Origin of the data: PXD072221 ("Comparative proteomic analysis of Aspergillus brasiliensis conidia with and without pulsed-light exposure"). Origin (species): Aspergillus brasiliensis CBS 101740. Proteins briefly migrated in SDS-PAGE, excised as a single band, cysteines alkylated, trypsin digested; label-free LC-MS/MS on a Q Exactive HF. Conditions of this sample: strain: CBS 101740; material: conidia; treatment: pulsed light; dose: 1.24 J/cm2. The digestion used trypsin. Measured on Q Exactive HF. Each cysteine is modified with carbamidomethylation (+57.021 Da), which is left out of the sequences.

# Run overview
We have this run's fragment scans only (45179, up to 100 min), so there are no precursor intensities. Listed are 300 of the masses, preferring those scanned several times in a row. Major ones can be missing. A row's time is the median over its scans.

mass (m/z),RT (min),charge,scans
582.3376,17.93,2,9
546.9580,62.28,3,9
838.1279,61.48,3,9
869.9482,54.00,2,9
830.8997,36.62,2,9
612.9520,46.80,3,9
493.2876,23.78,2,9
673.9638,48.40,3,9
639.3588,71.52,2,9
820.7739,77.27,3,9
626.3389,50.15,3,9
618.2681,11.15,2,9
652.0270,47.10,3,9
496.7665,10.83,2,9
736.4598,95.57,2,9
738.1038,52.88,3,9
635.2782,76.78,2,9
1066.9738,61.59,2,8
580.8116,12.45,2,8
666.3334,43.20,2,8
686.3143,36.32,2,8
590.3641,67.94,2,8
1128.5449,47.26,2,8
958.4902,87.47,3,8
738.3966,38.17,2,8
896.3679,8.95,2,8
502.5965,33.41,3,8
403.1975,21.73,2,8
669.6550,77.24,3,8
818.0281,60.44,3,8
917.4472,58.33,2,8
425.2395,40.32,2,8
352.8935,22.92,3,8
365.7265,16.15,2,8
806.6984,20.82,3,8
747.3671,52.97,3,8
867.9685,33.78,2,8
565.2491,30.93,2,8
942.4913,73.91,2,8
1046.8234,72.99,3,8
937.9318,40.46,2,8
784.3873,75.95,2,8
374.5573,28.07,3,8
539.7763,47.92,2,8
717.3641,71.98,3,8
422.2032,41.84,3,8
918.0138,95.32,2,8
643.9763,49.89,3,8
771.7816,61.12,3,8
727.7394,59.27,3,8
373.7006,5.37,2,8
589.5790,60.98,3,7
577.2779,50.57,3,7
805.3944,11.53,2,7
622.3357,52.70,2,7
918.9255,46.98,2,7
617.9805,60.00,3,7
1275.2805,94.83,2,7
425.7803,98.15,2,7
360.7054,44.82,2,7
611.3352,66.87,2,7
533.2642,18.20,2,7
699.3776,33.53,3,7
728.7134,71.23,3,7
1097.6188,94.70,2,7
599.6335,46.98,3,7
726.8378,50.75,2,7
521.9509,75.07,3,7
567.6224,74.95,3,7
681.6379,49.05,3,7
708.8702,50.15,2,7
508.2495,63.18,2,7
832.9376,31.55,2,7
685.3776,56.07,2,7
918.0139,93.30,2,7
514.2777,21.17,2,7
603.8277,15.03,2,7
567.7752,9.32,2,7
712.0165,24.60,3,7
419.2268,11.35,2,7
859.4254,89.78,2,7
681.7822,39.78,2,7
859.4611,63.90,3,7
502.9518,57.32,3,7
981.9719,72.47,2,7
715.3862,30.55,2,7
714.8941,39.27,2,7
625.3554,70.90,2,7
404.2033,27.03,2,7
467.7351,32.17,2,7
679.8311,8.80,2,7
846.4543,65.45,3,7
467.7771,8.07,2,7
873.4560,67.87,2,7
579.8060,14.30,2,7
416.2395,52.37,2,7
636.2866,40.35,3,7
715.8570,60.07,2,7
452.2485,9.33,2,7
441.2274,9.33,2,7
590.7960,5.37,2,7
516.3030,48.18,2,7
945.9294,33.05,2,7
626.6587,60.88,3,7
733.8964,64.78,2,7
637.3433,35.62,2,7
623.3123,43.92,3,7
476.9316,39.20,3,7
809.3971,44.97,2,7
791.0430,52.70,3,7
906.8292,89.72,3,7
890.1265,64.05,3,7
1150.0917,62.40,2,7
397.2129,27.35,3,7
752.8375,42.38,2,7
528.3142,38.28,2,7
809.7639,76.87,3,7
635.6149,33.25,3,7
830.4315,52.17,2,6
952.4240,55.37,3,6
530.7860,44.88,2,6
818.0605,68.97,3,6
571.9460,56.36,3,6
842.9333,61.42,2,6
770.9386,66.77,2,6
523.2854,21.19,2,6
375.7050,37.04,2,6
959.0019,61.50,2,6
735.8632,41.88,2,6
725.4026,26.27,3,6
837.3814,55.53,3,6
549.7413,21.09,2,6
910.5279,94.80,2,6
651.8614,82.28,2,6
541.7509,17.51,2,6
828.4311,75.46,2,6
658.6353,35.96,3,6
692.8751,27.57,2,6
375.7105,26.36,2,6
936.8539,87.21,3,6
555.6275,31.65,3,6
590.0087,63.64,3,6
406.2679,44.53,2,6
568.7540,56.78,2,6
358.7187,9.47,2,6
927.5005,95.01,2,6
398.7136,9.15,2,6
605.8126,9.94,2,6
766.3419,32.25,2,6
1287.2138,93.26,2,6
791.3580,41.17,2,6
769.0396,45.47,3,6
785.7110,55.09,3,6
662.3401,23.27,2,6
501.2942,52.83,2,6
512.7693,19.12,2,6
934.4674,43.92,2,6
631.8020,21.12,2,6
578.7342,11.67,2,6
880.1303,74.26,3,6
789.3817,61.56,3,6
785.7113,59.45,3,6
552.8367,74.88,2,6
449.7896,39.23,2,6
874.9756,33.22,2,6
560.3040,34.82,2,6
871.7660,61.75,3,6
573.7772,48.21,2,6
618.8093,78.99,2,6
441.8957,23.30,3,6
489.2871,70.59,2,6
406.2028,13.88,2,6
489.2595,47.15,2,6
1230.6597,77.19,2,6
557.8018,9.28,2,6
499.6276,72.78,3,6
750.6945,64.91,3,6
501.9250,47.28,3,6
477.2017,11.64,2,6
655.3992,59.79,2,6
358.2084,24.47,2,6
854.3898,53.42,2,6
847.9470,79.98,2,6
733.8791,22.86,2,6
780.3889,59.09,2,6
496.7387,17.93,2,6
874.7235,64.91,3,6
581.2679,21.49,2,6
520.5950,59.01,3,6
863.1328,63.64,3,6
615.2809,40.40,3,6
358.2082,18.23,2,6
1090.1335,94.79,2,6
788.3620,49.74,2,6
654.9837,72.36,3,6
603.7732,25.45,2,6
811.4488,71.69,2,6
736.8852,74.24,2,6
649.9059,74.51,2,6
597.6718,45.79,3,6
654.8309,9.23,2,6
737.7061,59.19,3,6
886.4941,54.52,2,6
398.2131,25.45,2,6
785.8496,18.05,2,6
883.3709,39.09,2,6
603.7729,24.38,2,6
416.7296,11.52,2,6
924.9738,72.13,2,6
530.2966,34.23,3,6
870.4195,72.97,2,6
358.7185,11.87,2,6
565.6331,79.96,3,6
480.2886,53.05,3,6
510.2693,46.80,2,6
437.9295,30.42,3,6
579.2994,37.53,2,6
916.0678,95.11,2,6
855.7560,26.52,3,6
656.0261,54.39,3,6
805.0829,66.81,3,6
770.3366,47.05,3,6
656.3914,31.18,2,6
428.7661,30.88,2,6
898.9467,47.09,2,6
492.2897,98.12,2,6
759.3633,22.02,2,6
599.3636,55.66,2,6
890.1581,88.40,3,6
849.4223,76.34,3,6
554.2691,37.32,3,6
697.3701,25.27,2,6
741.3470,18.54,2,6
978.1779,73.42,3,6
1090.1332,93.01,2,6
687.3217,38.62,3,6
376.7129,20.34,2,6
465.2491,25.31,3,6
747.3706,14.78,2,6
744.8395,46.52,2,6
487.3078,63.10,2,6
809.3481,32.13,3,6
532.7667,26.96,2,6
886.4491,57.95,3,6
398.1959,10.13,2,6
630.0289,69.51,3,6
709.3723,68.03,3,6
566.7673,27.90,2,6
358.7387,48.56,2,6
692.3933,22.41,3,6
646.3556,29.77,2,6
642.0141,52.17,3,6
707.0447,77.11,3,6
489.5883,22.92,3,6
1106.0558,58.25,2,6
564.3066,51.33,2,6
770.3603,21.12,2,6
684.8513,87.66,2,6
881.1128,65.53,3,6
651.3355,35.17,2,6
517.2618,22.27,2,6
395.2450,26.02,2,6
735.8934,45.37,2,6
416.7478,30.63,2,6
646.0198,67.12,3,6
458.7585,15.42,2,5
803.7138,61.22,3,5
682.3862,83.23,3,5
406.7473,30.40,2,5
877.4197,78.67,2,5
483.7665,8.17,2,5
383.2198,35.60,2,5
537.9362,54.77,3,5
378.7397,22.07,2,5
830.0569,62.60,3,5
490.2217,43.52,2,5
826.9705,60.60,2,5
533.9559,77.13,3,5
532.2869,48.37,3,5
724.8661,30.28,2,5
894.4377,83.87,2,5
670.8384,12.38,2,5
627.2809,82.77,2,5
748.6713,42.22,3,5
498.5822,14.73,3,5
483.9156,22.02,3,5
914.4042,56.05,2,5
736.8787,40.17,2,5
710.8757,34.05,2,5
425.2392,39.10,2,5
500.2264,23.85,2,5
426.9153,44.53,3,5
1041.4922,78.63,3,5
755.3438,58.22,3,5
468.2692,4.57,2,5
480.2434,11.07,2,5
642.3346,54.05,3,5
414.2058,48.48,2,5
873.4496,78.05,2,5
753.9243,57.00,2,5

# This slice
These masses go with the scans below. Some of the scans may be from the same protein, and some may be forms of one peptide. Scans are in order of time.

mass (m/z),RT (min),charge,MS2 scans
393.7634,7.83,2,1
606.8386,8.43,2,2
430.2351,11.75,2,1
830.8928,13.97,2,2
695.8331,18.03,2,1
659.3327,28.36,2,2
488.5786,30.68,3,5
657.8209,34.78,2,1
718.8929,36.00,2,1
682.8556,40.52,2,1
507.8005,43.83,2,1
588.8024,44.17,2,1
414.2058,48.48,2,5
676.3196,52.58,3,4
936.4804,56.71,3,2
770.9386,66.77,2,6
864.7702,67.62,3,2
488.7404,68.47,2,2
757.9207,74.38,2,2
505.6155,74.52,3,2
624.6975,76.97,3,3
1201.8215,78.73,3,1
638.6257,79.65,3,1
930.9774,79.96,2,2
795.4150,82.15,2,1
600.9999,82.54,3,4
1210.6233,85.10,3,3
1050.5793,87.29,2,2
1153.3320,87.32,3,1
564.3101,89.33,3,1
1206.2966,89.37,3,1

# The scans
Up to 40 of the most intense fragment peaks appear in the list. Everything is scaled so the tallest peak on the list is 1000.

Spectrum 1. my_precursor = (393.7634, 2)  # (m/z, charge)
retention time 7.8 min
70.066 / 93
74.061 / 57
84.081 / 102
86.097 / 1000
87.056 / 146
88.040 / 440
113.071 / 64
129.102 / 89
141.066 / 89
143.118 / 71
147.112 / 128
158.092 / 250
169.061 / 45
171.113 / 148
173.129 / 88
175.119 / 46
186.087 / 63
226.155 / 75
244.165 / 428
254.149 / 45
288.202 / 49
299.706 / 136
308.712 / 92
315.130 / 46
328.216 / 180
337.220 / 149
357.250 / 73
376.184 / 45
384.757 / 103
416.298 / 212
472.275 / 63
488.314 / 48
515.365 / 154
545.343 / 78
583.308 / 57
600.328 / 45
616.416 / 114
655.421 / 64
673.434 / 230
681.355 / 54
Ions assigned: y1 (175.119), y2 (288.202), y4 (515.365), y5 (616.416), y5 2+ (308.712), y6 (673.434), y6 2+ (337.220), b2 (171.113), y1-NH3 (158.092), y5-H2O 2+ (299.706), y6-H2O (655.421), y6-H2O 2+ (328.216), b3-H2O (254.149), a2 (143.118), a3 (244.165), precursor-H2O 2+ (384.757), imm T (74.061), imm K-NH3 (84.081), imm L/I (86.097)
Hits: {"LGTKVLR": 0.75}
Source protein: Glucose-methanol-choline oxidoreductase N-terminal domain-containing protein (ASPBRDRAFT_116979, A0A1L9UW87), if the peptide is right

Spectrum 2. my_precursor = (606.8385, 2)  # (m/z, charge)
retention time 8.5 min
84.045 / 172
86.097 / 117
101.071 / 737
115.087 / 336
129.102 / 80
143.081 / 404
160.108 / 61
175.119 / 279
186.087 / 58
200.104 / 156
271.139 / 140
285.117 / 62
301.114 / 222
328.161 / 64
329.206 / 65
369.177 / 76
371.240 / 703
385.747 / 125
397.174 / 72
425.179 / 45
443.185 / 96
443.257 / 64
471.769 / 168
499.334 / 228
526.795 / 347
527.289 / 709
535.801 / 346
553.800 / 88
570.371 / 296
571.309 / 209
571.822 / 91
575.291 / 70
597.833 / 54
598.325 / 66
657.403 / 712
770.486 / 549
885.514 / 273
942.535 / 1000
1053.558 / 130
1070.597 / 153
Ions assigned: y1 (175.119), y3 (371.240), y4 (499.334), y5 (570.371), y6 (657.403), y6 2+ (329.206), y7 (770.486), y7 2+ (385.747), y8 (885.514), y8 2+ (443.257), y9 (942.535), y9 2+ (471.769), y10 (1070.597), y10 2+ (535.801), b2 (143.081), b3 (271.139), b4 (328.161), b5 (443.185), y10-NH3 (1053.558), y10-H2O 2+ (526.795), y10-NH3 2+ (527.289), b5-H2O (425.179), a2 (115.087), precursor-H2O 2+ (597.833), precursor-NH3 2+ (598.325), int. QG (186.087), int. AQ (200.104), int. QGD (301.114), imm Q-NH3 (84.045), imm L/I (86.097), imm Q (101.071)
Hits: {"AAQGDLSAKPVR": 0.99}
Source protein: Hyaluronan/mRNA-binding protein domain-containing protein (ASPBRDRAFT_51804, A0A1L9UWQ5)

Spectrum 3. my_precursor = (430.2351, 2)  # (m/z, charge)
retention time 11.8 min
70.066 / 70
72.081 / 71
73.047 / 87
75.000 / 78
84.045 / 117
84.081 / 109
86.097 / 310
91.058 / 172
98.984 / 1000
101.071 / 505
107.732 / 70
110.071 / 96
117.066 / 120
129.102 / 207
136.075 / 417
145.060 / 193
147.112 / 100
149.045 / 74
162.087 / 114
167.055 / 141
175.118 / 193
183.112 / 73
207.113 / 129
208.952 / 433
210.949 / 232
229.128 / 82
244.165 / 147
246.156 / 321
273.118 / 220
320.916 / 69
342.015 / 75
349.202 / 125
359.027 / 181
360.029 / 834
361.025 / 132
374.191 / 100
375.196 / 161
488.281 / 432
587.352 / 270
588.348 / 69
Ions assigned: y1 (175.118), y2 (246.156), y3 (375.196), y4 (488.281), y5 (587.352), b2 (145.060), b3 (273.118), y2-NH3 (229.128), y6-H2O 2+ (349.202), a2 (117.066), imm V (72.081), imm E-H2O (84.045), imm L/I (86.097), imm Q (101.071)
Hits: {"SGQVLEAR": 0.99}
Source protein: Vacuolar proton pump subunit B (ASPBRDRAFT_412521, A0A1L9UY17)

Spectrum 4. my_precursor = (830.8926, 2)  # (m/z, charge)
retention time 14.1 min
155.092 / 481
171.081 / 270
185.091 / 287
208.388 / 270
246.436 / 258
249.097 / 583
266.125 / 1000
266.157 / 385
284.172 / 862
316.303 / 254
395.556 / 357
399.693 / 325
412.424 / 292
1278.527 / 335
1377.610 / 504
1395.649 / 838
Ions assigned: y2 (284.172), y12 (1395.649), b2 (266.125), b11 (1278.527), b12 (1377.610), b2-NH3 (249.097)
Hits: {"HQTTYNE[Methyl]M[Oxidation]TAAVHK": 0.35}
Source protein: Nephrocystin 3-like N-terminal domain-containing protein (ASPBRDRAFT_162737, A0A1L9U5M6), if the peptide is right

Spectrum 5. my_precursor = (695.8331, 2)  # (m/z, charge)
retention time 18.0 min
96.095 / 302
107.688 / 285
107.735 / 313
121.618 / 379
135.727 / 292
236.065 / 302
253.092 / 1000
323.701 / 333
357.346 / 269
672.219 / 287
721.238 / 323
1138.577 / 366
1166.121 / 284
Ions assigned: y10 (1138.577), b2 (253.092)
Hits: {"DHSEVSNQLYAK": 0.60}
Source protein: Vacuolar proton pump subunit B (ASPBRDRAFT_412521, A0A1L9UY17), if the peptide is right

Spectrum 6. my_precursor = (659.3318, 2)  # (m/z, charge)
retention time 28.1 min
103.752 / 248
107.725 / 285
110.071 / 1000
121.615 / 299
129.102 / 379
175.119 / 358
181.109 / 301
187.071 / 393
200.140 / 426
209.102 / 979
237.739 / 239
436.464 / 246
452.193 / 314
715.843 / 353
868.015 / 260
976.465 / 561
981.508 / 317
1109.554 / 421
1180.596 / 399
Ions assigned: y1 (175.119), y9 (981.508), y10 (1109.554), y11 (1180.596), b2 (209.102), b4 (452.193), a2 (181.109), imm H (110.071)
Hits: {"HAQDYLTGVTGR": 0.90}
Source protein: Tryptophan synthase (ASPBRDRAFT_117296, A0A1L9UXV4)

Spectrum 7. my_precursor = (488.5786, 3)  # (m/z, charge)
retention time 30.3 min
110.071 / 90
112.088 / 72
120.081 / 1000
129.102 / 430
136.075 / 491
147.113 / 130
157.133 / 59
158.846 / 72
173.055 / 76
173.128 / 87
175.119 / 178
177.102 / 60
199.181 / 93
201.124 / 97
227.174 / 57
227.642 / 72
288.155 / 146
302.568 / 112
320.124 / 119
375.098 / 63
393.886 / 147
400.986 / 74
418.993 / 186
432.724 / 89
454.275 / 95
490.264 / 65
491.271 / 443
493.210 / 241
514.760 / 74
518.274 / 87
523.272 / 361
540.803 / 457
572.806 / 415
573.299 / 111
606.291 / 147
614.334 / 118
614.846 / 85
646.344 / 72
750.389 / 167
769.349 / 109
Ions assigned: y1 (175.119), y4 (518.274), y8 2+ (523.272), y9 2+ (572.806), y10 2+ (646.344), b2 (173.055), b3 (320.124), y4-CH4SO (454.275), y8-CH4SO 2+ (491.271), y8-NH3 2+ (514.760), y9-CH4SO 2+ (540.803), imm H (110.071), imm R-NH3 (112.088), imm F (120.081)
Hits: {"DGFVSFRHPM[Oxidation]VR": 0.90}
Source protein: Nephrocystin 3-like N-terminal domain-containing protein (ASPBRDRAFT_162737, A0A1L9U5M6)

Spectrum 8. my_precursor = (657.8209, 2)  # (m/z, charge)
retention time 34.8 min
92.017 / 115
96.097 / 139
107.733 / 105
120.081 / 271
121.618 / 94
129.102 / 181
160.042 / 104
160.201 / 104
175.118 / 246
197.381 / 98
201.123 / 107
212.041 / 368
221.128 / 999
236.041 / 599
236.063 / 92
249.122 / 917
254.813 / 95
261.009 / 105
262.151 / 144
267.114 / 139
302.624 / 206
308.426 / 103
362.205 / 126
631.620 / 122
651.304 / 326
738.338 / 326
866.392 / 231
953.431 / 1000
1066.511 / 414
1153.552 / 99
Ions assigned: y1 (175.118), y2 (262.151), y5 (651.304), y6 (738.338), y7 (866.392), y8 (953.431), y9 (1066.511), b2 (249.122), b3 (362.205), a2 (221.128), int. IS (201.123), imm F (120.081)
Hits: {"TFISQSPYESR": 0.99}
Source protein: Vacuolar proton pump subunit B (ASPBRDRAFT_412521, A0A1L9UY17)

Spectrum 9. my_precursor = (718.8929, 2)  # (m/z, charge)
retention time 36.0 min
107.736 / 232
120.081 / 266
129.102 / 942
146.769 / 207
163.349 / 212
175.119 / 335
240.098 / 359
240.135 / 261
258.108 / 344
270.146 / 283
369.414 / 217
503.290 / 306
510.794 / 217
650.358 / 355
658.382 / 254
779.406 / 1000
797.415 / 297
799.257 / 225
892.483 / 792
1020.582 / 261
Ions assigned: y1 (175.119), y5 (503.290), y6 (650.358), y7 (779.406), y8 (892.483), y9 (1020.582), y9 2+ (510.794), b6 (658.382), b3-H2O (270.146), imm F (120.081)
Hits: {"LSSEKIEFATVGR": 0.99}
Source protein: Proteasome subunit alpha type (ASPBRDRAFT_50814, A0A1L9V270)

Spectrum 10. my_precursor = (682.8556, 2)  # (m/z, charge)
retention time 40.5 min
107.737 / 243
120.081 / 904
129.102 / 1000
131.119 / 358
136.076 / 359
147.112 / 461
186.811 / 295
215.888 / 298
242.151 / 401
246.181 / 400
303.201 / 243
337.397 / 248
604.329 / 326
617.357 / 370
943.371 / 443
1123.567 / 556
Ions assigned: y1 (147.112), y2 (246.181), y3 (303.201), y6 (604.329), y10 (1123.567), b2 (242.151), y1-H2O (129.102), imm Y (136.076)
Hits: {"LQYNEITAEGVK": 0.90}
Source protein: Ran-GTPase activating protein 1 C-terminal domain-containing protein (ASPBRDRAFT_37908, A0A1L9UVA1)

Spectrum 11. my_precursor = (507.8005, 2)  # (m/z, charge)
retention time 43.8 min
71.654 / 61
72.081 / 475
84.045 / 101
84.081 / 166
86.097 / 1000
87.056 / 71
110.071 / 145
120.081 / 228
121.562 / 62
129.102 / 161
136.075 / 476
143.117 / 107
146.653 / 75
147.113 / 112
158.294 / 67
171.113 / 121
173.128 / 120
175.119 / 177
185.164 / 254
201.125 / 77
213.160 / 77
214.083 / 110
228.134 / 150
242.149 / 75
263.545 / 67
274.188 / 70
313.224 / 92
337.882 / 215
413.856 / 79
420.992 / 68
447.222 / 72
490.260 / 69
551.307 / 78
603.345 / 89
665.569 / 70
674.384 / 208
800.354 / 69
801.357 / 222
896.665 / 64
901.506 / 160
Ions assigned: y1 (175.119), y2 (274.188), y4 (490.260), y5 (603.345), y6 (674.384), y9 (901.506), b2 (171.113), b3 (228.134), a2 (143.117), int. LS-CO (173.128), int. LS (201.125), int. GIA (242.149), imm V (72.081), imm E-H2O (84.045), imm L/I (86.097)
Hits: {"IGGIALSEVR": 0.99}
Source protein: NADP-dependent oxidoreductase domain-containing protein (ASPBRDRAFT_55796, A0A1L9UHT0)

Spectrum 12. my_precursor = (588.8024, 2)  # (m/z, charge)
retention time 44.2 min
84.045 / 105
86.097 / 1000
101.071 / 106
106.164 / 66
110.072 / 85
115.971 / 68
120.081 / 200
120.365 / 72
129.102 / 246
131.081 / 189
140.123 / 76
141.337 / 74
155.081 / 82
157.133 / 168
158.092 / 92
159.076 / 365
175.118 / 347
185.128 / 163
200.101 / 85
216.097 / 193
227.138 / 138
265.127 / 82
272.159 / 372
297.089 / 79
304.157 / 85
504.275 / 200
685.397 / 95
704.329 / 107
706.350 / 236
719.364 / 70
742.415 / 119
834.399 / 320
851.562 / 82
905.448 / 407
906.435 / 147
Ions assigned: y1 (175.118), y2 (304.157), y4 (504.275), y5 (706.350), y6 (834.399), y7 (905.448), b2 (159.076), b3 (272.159), y1-NH3 (158.092), a2 (131.081), int. AL-CO (157.133), int. AL (185.128), int. AQ (200.101), imm E-H2O (84.045), imm L/I (86.097), imm Q (101.071)
Hits: {"SALAQW[Oxidation]TVER": 0.90}
Source protein: Nephrocystin 3-like N-terminal domain-containing protein (ASPBRDRAFT_162737, A0A1L9U5M6)

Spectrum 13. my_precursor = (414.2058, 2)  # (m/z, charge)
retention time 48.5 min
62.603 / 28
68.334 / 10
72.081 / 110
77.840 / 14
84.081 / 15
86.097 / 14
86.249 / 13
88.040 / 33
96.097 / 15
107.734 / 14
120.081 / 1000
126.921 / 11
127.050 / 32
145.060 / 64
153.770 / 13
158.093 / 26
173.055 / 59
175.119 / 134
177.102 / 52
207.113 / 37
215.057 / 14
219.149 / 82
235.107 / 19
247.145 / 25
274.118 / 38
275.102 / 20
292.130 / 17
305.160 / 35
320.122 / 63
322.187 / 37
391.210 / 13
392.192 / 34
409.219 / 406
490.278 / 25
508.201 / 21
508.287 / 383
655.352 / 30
Against scan 7, this peptide measures about 636.32 Da lighter. The peaks in common include scan 7's b2, b3 and y1.
Ions assigned: y1 (175.119), y2 (322.187), y3 (409.219), y4 (508.287), y5 (655.352), b2 (173.055), b3 (320.122), y1-NH3 (158.093), y2-NH3 (305.160), y3-H2O (391.210), y3-NH3 (392.192), y4-H2O (490.278), a1 (88.040), a2 (145.060), a3 (292.130), int. SF-CO (207.113), int. FV-CO (219.149), int. SF (235.107), int. FV (247.145), imm V (72.081), imm F (120.081)
Hits: {"DGFVSFR": 0.99}
Source protein: Nephrocystin 3-like N-terminal domain-containing protein (ASPBRDRAFT_162737, A0A1L9U5M6)

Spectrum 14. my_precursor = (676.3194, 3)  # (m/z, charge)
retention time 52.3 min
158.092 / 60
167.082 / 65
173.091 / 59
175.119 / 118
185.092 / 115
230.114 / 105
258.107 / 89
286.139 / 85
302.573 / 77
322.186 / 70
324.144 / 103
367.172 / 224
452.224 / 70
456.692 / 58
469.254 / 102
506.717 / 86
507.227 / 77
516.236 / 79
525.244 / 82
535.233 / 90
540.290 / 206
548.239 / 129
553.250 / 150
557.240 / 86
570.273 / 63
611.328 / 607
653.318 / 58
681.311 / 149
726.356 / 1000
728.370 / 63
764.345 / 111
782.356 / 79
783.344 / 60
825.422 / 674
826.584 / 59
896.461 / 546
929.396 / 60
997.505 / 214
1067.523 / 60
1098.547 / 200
Ions assigned: y1 (175.119), y2 (322.186), y3 (469.254), y4 (540.290), y5 (611.328), y6 (726.356), y7 (825.422), y8 (896.461), y9 (997.505), y10 (1098.547), b2 (230.114), b3 (367.172), b4 (553.250), b5 (681.311), b6 (782.356), b7 (929.396), y1-NH3 (158.092), y3-NH3 (452.224), b4-H2O (535.233), b6-H2O (764.345), b8-H2O 2+ (506.717), b9-H2O 2+ (557.240), a5 (653.318), int. TA (173.091), int. DAA (258.107), int. AVD (286.139), int. HW (324.144)
Hits: {"TQHWQTM[Oxidation]TTAVDAAFFR": 0.99}
Source protein: Nephrocystin 3-like N-terminal domain-containing protein (ASPBRDRAFT_162737, A0A1L9U5M6)

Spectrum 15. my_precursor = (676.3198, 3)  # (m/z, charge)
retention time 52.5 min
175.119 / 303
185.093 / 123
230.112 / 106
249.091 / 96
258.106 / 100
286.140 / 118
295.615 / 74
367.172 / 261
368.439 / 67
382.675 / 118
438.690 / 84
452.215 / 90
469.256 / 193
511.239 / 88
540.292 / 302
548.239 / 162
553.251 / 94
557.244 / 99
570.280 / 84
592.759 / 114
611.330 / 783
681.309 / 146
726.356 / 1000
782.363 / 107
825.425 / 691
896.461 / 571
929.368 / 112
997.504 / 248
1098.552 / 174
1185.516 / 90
Same precursor as scan 14 and at about the same time. Shared peaks include scan 14's y3, y4, y5, y6, y7, y8, y9 and y10.
Ions assigned: y1 (175.119), y3 (469.256), y4 (540.292), y5 (611.330), y6 (726.356), y7 (825.425), y8 (896.461), y9 (997.504), y10 (1098.552), b2 (230.112), b3 (367.172), b4 (553.251), b5 (681.309), b6 (782.363), b6-H2O 2+ (382.675), b9-H2O 2+ (557.244), b10-H2O 2+ (592.759), int. TM[Oxidation] (249.091), int. DAA (258.106), int. AVD (286.140)
Hits: {"TQHWQTM[Oxidation]TTAVDAAFFR": 0.99}
Source protein: Nephrocystin 3-like N-terminal domain-containing protein (ASPBRDRAFT_162737, A0A1L9U5M6)

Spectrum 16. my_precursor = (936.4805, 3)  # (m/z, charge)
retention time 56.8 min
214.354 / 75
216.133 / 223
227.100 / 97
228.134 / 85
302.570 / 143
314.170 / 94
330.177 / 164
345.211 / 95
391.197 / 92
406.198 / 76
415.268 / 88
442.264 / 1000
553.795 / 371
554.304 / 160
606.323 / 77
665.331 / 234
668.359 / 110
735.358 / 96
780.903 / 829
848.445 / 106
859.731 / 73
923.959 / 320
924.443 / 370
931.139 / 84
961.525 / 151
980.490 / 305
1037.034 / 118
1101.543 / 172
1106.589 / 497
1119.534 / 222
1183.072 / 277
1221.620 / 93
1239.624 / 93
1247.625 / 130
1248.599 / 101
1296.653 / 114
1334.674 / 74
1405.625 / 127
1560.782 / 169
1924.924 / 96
Ions assigned: y3 (345.211), y4 (442.264), y6 (668.359), y10 (1106.589), y10 2+ (553.795), y11 (1221.620), y14 (1560.782), y14 2+ (780.903), y17 2+ (923.959), y18 2+ (980.490), y19 2+ (1037.034), y20 2+ (1101.543), y21 2+ (1183.072), y22 2+ (1239.624), y23 2+ (1296.653), b2 (216.133), b3 (330.177), b5 (606.323), b6 (735.358), b7 (848.445), b8 (961.525), b11 (1247.625), int. PE (227.100), int. NL (228.134), int. NLY (391.197), int. LYE (406.198), int. PNRAPE (665.331)
Hits: {"SKNLYELLGNDPELDPNRAPEPPTK": 0.99}
Source protein: Hyaluronan/mRNA-binding protein domain-containing protein (ASPBRDRAFT_51804, A0A1L9UWQ5)

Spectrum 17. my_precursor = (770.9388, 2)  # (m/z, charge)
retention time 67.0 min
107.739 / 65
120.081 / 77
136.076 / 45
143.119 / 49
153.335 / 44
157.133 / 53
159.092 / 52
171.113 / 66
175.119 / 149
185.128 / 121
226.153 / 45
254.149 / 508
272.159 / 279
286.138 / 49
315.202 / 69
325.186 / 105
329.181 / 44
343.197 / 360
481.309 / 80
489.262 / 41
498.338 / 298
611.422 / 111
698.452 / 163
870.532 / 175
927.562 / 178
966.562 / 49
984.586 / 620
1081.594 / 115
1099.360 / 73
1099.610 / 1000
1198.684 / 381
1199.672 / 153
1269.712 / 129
Ions assigned: y1 (175.119), y4 (498.338), y5 (611.422), y6 (698.452), y8 (870.532), y9 (927.562), y10 (984.586), y11 (1099.610), y12 (1198.684), y13 (1269.712), b3 (272.159), b4 (343.197), y4-NH3 (481.309), y10-H2O (966.562), y11-H2O (1081.594), b3-H2O (254.149), b4-H2O (325.186), a4 (315.202), int. AV-CO (143.119), int. LA-CO (157.133), int. AV (171.113), int. LA (185.128), int. AVN[Deamidated] (286.138)
Hits: {"GTLAVN[Deamidated]GGTASLPILR": 0.99}
Source protein: Nephrocystin 3-like N-terminal domain-containing protein (ASPBRDRAFT_162737, A0A1L9U5M6)

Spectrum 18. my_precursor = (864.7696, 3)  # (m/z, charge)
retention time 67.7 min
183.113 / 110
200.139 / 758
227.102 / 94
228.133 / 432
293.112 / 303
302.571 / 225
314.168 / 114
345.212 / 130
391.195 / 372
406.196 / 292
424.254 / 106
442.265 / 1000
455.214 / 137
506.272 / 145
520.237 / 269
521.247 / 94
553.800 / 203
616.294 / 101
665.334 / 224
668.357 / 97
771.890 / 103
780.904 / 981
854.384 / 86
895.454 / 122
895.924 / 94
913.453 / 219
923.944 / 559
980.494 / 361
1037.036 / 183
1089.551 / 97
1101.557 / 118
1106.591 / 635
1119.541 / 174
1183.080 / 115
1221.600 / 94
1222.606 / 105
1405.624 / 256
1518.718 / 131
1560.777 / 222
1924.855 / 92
Relative to scan 16, this peptide measures about 215.13 Da lighter. Shared peaks include that scan's y11, y14, y14 2+, y17 2+, y18 2+, y19 2+, y20 2+ and y21 2+. Moved by the same mass: that scan's b5 to 391.195 (b3 here), b6 to 520.237 (b4 here).
Ions assigned: y3 (345.212), y4 (442.265), y6 (668.357), y10 (1106.591), y10 2+ (553.800), y11 (1221.600), y14 (1560.777), y14 2+ (780.904), y17 2+ (923.944), y18 2+ (980.494), y19 2+ (1037.036), y20 2+ (1101.557), y21 2+ (1183.080), b2 (228.133), b3 (391.195), b4 (520.237), y4-H2O (424.254), y10-NH3 (1089.551), y14-H2O 2+ (771.890), b5-NH3 (616.294), a2 (200.139), int. PE (227.102), int. YE (293.112), int. LYE (406.196), int. DPEL (455.214), int. PNRAPE (665.334), y11 isotope (1222.606)
Hits: {"NLYELLGNDPELDPNRAPEPPTK": 0.99}
Source protein: Hyaluronan/mRNA-binding protein domain-containing protein (ASPBRDRAFT_51804, A0A1L9UWQ5)

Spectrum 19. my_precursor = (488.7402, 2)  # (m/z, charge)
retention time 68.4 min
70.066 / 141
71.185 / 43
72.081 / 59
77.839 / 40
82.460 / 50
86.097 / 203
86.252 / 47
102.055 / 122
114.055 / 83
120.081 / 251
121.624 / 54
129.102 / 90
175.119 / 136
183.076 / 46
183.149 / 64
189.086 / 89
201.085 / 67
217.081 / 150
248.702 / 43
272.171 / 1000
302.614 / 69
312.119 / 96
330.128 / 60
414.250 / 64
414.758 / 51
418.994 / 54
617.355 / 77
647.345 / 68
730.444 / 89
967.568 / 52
Ions assigned: y1 (175.119), y2 (272.171), y5 (647.345), b1 (114.055), b2 (201.085), b3 (330.128), b2-H2O (183.076), b3-H2O (312.119), int. SE-CO (189.086), int. SE (217.081), imm P (70.066), imm L/I (86.097), imm E (102.055), imm F (120.081)
Hits: {"[Acetyl]-ASEFLDPR": 0.99}
Source protein: Vacuolar proton pump subunit B (ASPBRDRAFT_412521, A0A1L9UY17)

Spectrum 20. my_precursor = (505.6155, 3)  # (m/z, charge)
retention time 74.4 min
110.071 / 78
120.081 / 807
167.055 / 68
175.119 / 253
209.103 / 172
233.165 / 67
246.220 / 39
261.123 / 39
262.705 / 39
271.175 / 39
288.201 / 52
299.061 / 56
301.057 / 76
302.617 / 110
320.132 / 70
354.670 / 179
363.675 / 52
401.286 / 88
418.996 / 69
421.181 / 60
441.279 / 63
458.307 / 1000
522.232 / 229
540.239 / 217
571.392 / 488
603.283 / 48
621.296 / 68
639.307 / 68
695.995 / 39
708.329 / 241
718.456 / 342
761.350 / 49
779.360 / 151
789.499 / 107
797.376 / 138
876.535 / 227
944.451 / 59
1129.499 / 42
Ions assigned: y1 (175.119), y2 (288.201), y3 (401.286), y4 (458.307), y5 (571.392), y6 (718.456), y7 (789.499), y8 (876.535), b2 (209.103), b5 (540.239), b6 (639.307), b7 2+ (363.675), b8 (797.376), b9 (944.451), y2-NH3 (271.175), y4-NH3 (441.279), b3-H2O (320.132), b4-H2O (421.181), b5-H2O (522.232), b6-H2O (621.296), b7-H2O (708.329), b7-H2O 2+ (354.670), b8-H2O (779.360), imm H (110.071), imm F (120.081)
Hits: {"HAETTVSAFLGLLR": 0.99}
Source protein: Nephrocystin 3-like N-terminal domain-containing protein (ASPBRDRAFT_162737, A0A1L9U5M6)

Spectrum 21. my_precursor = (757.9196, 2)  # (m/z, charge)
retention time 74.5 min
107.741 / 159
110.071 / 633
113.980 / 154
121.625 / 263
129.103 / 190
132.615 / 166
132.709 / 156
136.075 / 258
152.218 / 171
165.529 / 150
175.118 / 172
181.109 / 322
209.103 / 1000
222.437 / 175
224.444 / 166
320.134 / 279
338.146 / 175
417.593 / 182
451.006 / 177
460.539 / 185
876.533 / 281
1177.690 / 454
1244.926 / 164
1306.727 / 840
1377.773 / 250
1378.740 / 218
Same neutral mass as scan 20, in a different charge state and at about the same time. Shared peaks include scan 20's b2, y1 and y8.
Ions assigned: y1 (175.118), y8 (876.533), y11 (1177.690), y12 (1306.727), y13 (1377.773), b2 (209.103), b3 (338.146), b3-H2O (320.134), a2 (181.109), imm H (110.071)
Hits: {"HAETTVSAFLGLLR": 0.90}
Source protein: Nephrocystin 3-like N-terminal domain-containing protein (ASPBRDRAFT_162737, A0A1L9U5M6)

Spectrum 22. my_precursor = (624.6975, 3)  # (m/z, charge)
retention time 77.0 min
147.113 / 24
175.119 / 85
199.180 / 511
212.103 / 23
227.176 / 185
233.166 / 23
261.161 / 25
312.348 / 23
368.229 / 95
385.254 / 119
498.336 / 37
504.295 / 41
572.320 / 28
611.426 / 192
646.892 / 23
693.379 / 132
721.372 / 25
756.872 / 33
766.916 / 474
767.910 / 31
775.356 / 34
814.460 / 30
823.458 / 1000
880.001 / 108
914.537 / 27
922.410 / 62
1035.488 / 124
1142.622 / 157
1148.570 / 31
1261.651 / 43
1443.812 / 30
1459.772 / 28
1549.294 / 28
Ions assigned: y1 (175.119), y3 (385.254), y4 (498.336), y5 (611.426), y8 (914.537), y10 (1142.622), y12 2+ (693.379), y13 2+ (766.916), y14 2+ (823.458), y15 2+ (880.001), b2 (227.176), b11 (1261.651), y3-NH3 (368.229), y14-H2O 2+ (814.460), a2 (199.180), int. IF-CO (233.166), int. IF (261.161), int. IFSR (504.295)
Hits: {"LIIFSRPMSTDLLPIR": 0.99}
Source protein: Nephrocystin 3-like N-terminal domain-containing protein (ASPBRDRAFT_162737, A0A1L9U5M6)

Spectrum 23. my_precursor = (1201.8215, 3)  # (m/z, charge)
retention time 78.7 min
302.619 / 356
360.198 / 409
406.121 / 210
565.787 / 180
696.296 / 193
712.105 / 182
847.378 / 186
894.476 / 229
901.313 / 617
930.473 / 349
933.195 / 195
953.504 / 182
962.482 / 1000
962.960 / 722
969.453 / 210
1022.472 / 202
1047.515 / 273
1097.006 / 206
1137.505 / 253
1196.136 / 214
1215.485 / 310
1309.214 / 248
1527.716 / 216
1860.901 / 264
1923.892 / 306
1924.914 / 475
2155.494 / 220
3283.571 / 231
Ions assigned: no ion series assigned
Hits: not identified

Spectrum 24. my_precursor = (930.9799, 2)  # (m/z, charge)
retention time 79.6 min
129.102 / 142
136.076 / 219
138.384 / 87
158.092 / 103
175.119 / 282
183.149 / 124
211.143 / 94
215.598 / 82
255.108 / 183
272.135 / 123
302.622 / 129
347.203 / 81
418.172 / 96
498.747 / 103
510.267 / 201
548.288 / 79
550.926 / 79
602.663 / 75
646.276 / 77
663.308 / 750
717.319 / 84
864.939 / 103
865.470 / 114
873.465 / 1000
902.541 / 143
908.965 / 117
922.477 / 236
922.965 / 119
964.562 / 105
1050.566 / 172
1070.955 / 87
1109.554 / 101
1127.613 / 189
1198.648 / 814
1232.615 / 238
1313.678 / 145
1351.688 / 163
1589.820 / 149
Ions assigned: y1 (175.119), y3 (347.203), y4 (510.267), y7 (865.470), y9 (1127.613), y10 (1198.648), y11 (1313.678), y13 (1589.820), y14 2+ (873.465), b2 (272.135), b4 (548.288), b5 (663.308), b8 2+ (498.747), b9 (1109.554), b11 (1351.688), y1-NH3 (158.092), b2-NH3 (255.108), b3-NH3 (418.172), b5-NH3 (646.276), b6-NH3 (717.319), imm Y (136.076)
Hits: {"DRYLDAYVLLEYTAR": 0.99}
Source protein: Nephrocystin 3-like N-terminal domain-containing protein (ASPBRDRAFT_162737, A0A1L9U5M6)

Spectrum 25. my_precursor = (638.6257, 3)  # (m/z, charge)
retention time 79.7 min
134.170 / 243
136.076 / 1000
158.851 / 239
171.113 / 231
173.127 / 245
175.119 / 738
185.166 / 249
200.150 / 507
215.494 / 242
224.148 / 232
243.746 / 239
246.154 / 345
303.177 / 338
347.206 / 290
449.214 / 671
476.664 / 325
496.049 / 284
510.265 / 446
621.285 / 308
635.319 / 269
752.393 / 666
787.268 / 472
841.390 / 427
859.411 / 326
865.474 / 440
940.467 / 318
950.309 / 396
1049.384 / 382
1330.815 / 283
Compared with scan 24, the neutral mass is about 52.91 Da heavier. The peaks in common include that scan's y1, y3, y4 and y7.
Ions assigned: y1 (175.119), y2 (246.154), y3 (347.206), y4 (510.265), y6 (752.393), y7 (865.474), b6 (787.268), b7 (950.309), b8 (1049.384), imm Y (136.076)
Hits: {"DRYLDAYVLLEYTAR + an iron(III) ion in place of three protons (+52.911 Da) (site open)": 0.90}
Source protein: Nephrocystin 3-like N-terminal domain-containing protein (ASPBRDRAFT_162737, A0A1L9U5M6)

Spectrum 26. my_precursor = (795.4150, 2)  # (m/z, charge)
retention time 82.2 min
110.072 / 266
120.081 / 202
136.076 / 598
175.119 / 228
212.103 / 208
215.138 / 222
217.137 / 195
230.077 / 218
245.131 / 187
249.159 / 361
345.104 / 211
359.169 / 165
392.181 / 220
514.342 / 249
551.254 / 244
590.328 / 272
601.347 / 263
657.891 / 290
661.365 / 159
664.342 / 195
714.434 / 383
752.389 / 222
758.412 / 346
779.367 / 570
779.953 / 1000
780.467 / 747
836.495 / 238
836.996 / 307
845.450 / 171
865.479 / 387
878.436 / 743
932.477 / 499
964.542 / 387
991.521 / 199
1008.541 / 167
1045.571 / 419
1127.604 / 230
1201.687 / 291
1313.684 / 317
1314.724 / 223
Relative to scan 24, the neutral mass is about 271.13 Da lighter. The peaks in common include scan 24's y1, y7, y9 and y11. Moved by the same mass: that scan's b5 to 392.181 (b3 here).
Ions assigned: y1 (175.119), y6 (752.389), y7 (865.479), y8 (964.542), y9 (1127.604), y11 (1313.684), b3 (392.181), a2 (249.159), imm Y (136.076)
Hits: {"YLDAYVLLEYTAR": 0.99}
Source protein: Nephrocystin 3-like N-terminal domain-containing protein (ASPBRDRAFT_162737, A0A1L9U5M6)

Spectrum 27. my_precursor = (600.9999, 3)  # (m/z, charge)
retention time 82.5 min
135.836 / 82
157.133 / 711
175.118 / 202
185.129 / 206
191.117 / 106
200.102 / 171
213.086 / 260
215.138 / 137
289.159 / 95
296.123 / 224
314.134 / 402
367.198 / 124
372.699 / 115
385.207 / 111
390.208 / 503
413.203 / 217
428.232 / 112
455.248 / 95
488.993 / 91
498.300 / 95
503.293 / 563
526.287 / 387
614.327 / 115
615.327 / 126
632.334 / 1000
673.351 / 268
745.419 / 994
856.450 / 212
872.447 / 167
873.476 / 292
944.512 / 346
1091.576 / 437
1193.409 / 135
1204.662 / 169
Ions assigned: y1 (175.118), y2 (289.159), y3 (390.208), y4 (503.293), y5 (632.334), y6 (745.419), y7 (873.476), y8 (944.512), y9 (1091.576), y10 (1204.662), b2 (185.129), y5-H2O (614.327), y7-NH3 (856.450), y7-H2O 2+ (428.232), a2 (157.133), int. AQ (200.102), int. PD (213.086), int. LT (215.138), int. PDT-H2O (296.123), int. PDT (314.134), int. PDTV (413.203), int. PDTVL (526.287), int. PDTVLF (673.351)
Hits: {"ALPDTVLFAQLELTNR": 0.99}
Source protein: Nephrocystin 3-like N-terminal domain-containing protein (ASPBRDRAFT_162737, A0A1L9U5M6)

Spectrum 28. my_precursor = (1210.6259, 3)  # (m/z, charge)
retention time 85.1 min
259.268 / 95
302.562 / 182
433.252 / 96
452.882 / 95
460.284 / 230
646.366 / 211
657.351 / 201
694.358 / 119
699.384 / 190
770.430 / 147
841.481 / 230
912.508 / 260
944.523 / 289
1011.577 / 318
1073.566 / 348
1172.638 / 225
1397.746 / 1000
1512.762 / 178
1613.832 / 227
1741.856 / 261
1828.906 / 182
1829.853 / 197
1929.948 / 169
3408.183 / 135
Ions assigned: no ion series assigned
Hits: no peptide assigned

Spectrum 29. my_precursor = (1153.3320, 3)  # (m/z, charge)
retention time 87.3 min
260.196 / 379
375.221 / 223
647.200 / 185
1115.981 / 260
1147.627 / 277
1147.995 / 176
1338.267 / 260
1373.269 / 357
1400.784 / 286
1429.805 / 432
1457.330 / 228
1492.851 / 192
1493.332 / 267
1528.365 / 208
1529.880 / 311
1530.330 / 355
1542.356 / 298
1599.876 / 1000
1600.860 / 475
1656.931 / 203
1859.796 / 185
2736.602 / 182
Ions assigned: y2 (260.196), y3 (375.221), y24 2+ (1373.269), y25 2+ (1429.805), y27 2+ (1529.880), b25 2+ (1400.784), b26 2+ (1457.330), b27 2+ (1492.851), b28 2+ (1542.356), b29 2+ (1599.876), precursor-NH3 3+ (1147.627)
Hits: {"LGTQSLLAWLVASERPLRIPEVEQLLAVDLK": 0.90}
Source protein: Nephrocystin 3-like N-terminal domain-containing protein (ASPBRDRAFT_162737, A0A1L9U5M6)

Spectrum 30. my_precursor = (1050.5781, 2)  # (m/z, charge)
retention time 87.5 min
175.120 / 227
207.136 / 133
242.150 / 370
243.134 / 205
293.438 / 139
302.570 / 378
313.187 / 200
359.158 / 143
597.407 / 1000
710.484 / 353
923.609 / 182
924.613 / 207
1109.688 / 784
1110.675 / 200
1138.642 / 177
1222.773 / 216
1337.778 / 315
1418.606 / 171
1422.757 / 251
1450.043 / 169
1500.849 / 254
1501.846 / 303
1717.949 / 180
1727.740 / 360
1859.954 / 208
Ions assigned: y1 (175.120), y5 (597.407), y6 (710.484), y8 (923.609), y9 (1109.688), y10 (1222.773), y11 (1337.778), y12 (1500.849), b2 (242.150), b3 (313.187), int. AASE (359.158), y8 isotope (924.613), y12 isotope (1501.846)
Hits: {"LQAASEYDIWNVIPIVIR": 0.99}
Source protein: Nephrocystin 3-like N-terminal domain-containing protein (ASPBRDRAFT_162737, A0A1L9U5M6)

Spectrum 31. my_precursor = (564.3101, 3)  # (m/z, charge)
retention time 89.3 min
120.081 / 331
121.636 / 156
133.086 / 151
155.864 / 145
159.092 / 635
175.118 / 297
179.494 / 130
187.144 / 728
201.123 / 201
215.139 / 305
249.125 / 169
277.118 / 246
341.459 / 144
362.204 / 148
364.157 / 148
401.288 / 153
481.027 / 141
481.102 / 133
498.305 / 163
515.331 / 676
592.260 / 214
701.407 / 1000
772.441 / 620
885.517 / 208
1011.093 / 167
Ions assigned: y1 (175.118), y3 (401.288), y4 (515.331), y5 (701.407), y6 (772.441), y7 (885.517), b2 (215.139), b3 (362.204), y4-NH3 (498.305), a2 (187.144), int. SL (201.123), int. FE-CO (249.125), int. FE (277.118), imm F (120.081), imm W (159.092)
Hits: {"TIFESLDIAWNLLR": 0.99}
Source protein: Vacuolar proton pump subunit B (ASPBRDRAFT_412521, A0A1L9UY17)

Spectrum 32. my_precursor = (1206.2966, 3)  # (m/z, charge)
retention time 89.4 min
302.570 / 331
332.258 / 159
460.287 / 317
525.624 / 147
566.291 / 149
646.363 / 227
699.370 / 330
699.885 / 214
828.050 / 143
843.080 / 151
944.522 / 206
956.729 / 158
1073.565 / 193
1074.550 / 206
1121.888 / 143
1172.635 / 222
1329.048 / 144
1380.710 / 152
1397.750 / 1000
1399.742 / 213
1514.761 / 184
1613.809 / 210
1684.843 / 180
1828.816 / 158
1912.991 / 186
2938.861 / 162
Ions assigned: y4 (460.287), y5 (646.363), y8 (944.522), y9 (1073.565), y10 (1172.635), y12 (1397.750), y12 2+ (699.370), y12-NH3 (1380.710), y33-H2O 2+ (1684.843)
Hits: {"KTQDAILAAVTGAM[Oxidation]ELATSGASDPQVEGQLWTAIR with an M+1 precursor": 0.60}
Source protein: Nephrocystin 3-like N-terminal domain-containing protein (ASPBRDRAFT_162737, A0A1L9U5M6), if the peptide is right

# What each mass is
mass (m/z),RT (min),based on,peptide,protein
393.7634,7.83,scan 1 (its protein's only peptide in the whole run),LGTKVLR (uncertain),"Glucose-methanol-choline oxidoreductase N-terminal domain-containing protein (A0A1L9UW87), if the peptide is right (rests on one peptide)"
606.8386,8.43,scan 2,AAQGDLSAKPVR,Hyaluronan/mRNA-binding protein domain-containing protein (A0A1L9UWQ5)
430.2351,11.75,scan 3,SGQVLEAR,Vacuolar proton pump subunit B (A0A1L9UY17)
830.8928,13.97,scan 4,HQTTYNE[Methyl]M[Oxidation]TAAVHK (only a guess),"Nephrocystin 3-like N-terminal domain-containing protein (A0A1L9U5M6), if the peptide is right"
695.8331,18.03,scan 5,DHSEVSNQLYAK (uncertain),"Vacuolar proton pump subunit B (A0A1L9UY17), if the peptide is right"
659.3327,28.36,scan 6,HAQDYLTGVTGR,Tryptophan synthase (A0A1L9UXV4)
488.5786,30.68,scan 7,DGFVSFRHPM[Oxidation]VR,Nephrocystin 3-like N-terminal domain-containing protein (A0A1L9U5M6)
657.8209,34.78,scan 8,TFISQSPYESR,Vacuolar proton pump subunit B (A0A1L9UY17)
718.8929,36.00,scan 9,LSSEKIEFATVGR,Proteasome subunit alpha type (A0A1L9V270)
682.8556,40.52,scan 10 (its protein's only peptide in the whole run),LQYNEITAEGVK,Ran-GTPase activating protein 1 C-terminal domain-containing protein (A0A1L9UVA1) (rests on one peptide)
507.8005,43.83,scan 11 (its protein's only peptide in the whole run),IGGIALSEVR,NADP-dependent oxidoreductase domain-containing protein (A0A1L9UHT0) (rests on one peptide)
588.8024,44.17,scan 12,SALAQW[Oxidation]TVER,Nephrocystin 3-like N-terminal domain-containing protein (A0A1L9U5M6)
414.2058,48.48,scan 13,DGFVSFR,Nephrocystin 3-like N-terminal domain-containing protein (A0A1L9U5M6)
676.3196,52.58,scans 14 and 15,TQHWQTM[Oxidation]TTAVDAAFFR,Nephrocystin 3-like N-terminal domain-containing protein (A0A1L9U5M6)
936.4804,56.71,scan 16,SKNLYELLGNDPELDPNRAPEPPTK,Hyaluronan/mRNA-binding protein domain-containing protein (A0A1L9UWQ5)
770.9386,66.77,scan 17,GTLAVN[Deamidated]GGTASLPILR,Nephrocystin 3-like N-terminal domain-containing protein (A0A1L9U5M6)
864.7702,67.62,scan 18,NLYELLGNDPELDPNRAPEPPTK,Hyaluronan/mRNA-binding protein domain-containing protein (A0A1L9UWQ5)
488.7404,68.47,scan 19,[Acetyl]-ASEFLDPR,Vacuolar proton pump subunit B (A0A1L9UY17)
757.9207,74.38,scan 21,HAETTVSAFLGLLR,Nephrocystin 3-like N-terminal domain-containing protein (A0A1L9U5M6)
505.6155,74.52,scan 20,HAETTVSAFLGLLR,Nephrocystin 3-like N-terminal domain-containing protein (A0A1L9U5M6)
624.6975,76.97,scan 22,LIIFSRPMSTDLLPIR,Nephrocystin 3-like N-terminal domain-containing protein (A0A1L9U5M6)
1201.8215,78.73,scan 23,unknown,-
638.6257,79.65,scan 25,DRYLDAYVLLEYTAR with an iron(III) ion in place of three protons (+52.911 Da) (unlocalised),Nephrocystin 3-like N-terminal domain-containing protein (A0A1L9U5M6)
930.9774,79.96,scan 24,DRYLDAYVLLEYTAR,Nephrocystin 3-like N-terminal domain-containing protein (A0A1L9U5M6)
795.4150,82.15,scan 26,YLDAYVLLEYTAR,Nephrocystin 3-like N-terminal domain-containing protein (A0A1L9U5M6)
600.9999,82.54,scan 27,ALPDTVLFAQLELTNR,Nephrocystin 3-like N-terminal domain-containing protein (A0A1L9U5M6)
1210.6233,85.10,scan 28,unknown,-
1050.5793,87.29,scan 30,LQAASEYDIWNVIPIVIR,Nephrocystin 3-like N-terminal domain-containing protein (A0A1L9U5M6)
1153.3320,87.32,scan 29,LGTQSLLAWLVASERPLRIPEVEQLLAVDLK,Nephrocystin 3-like N-terminal domain-containing protein (A0A1L9U5M6)
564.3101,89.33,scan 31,TIFESLDIAWNLLR,Vacuolar proton pump subunit B (A0A1L9UY17)
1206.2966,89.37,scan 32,KTQDAILAAVTGAM[Oxidation]ELATSGASDPQVEGQLWTAIR with an M+1 precursor (uncertain),"Nephrocystin 3-like N-terminal domain-containing protein (A0A1L9U5M6), if the peptide is right"

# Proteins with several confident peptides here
- Scans 2, 16 and 18: 3 peptides of Hyaluronan/mRNA-binding protein domain-containing protein (ASPBRDRAFT_51804, A0A1L9UWQ5). These scans cover residues 6-30 and 179-190 of its 300 residues.
- Scans 3, 8, 19 and 31: 4 peptides of Vacuolar proton pump subunit B (ASPBRDRAFT_412521, A0A1L9UY17). These scans cover residues 2-9, 55-62 and 434-458 of its 508 residues. Scan 5 may belong here too.
- Scans 7, 12, 13, 14, 15, 17, 20, 21, 22, 24, 25, 26, 27, 29 and 30: 12 peptides of Nephrocystin 3-like N-terminal domain-containing protein (ASPBRDRAFT_162737, A0A1L9U5M6). These scans cover residues 8-23, 184-200, 289-316, 400-413, 423-438, 540-570, 597-608, 661-675 and 702-717 of its 2001 residues. Scans 4 and 32 may belong here too.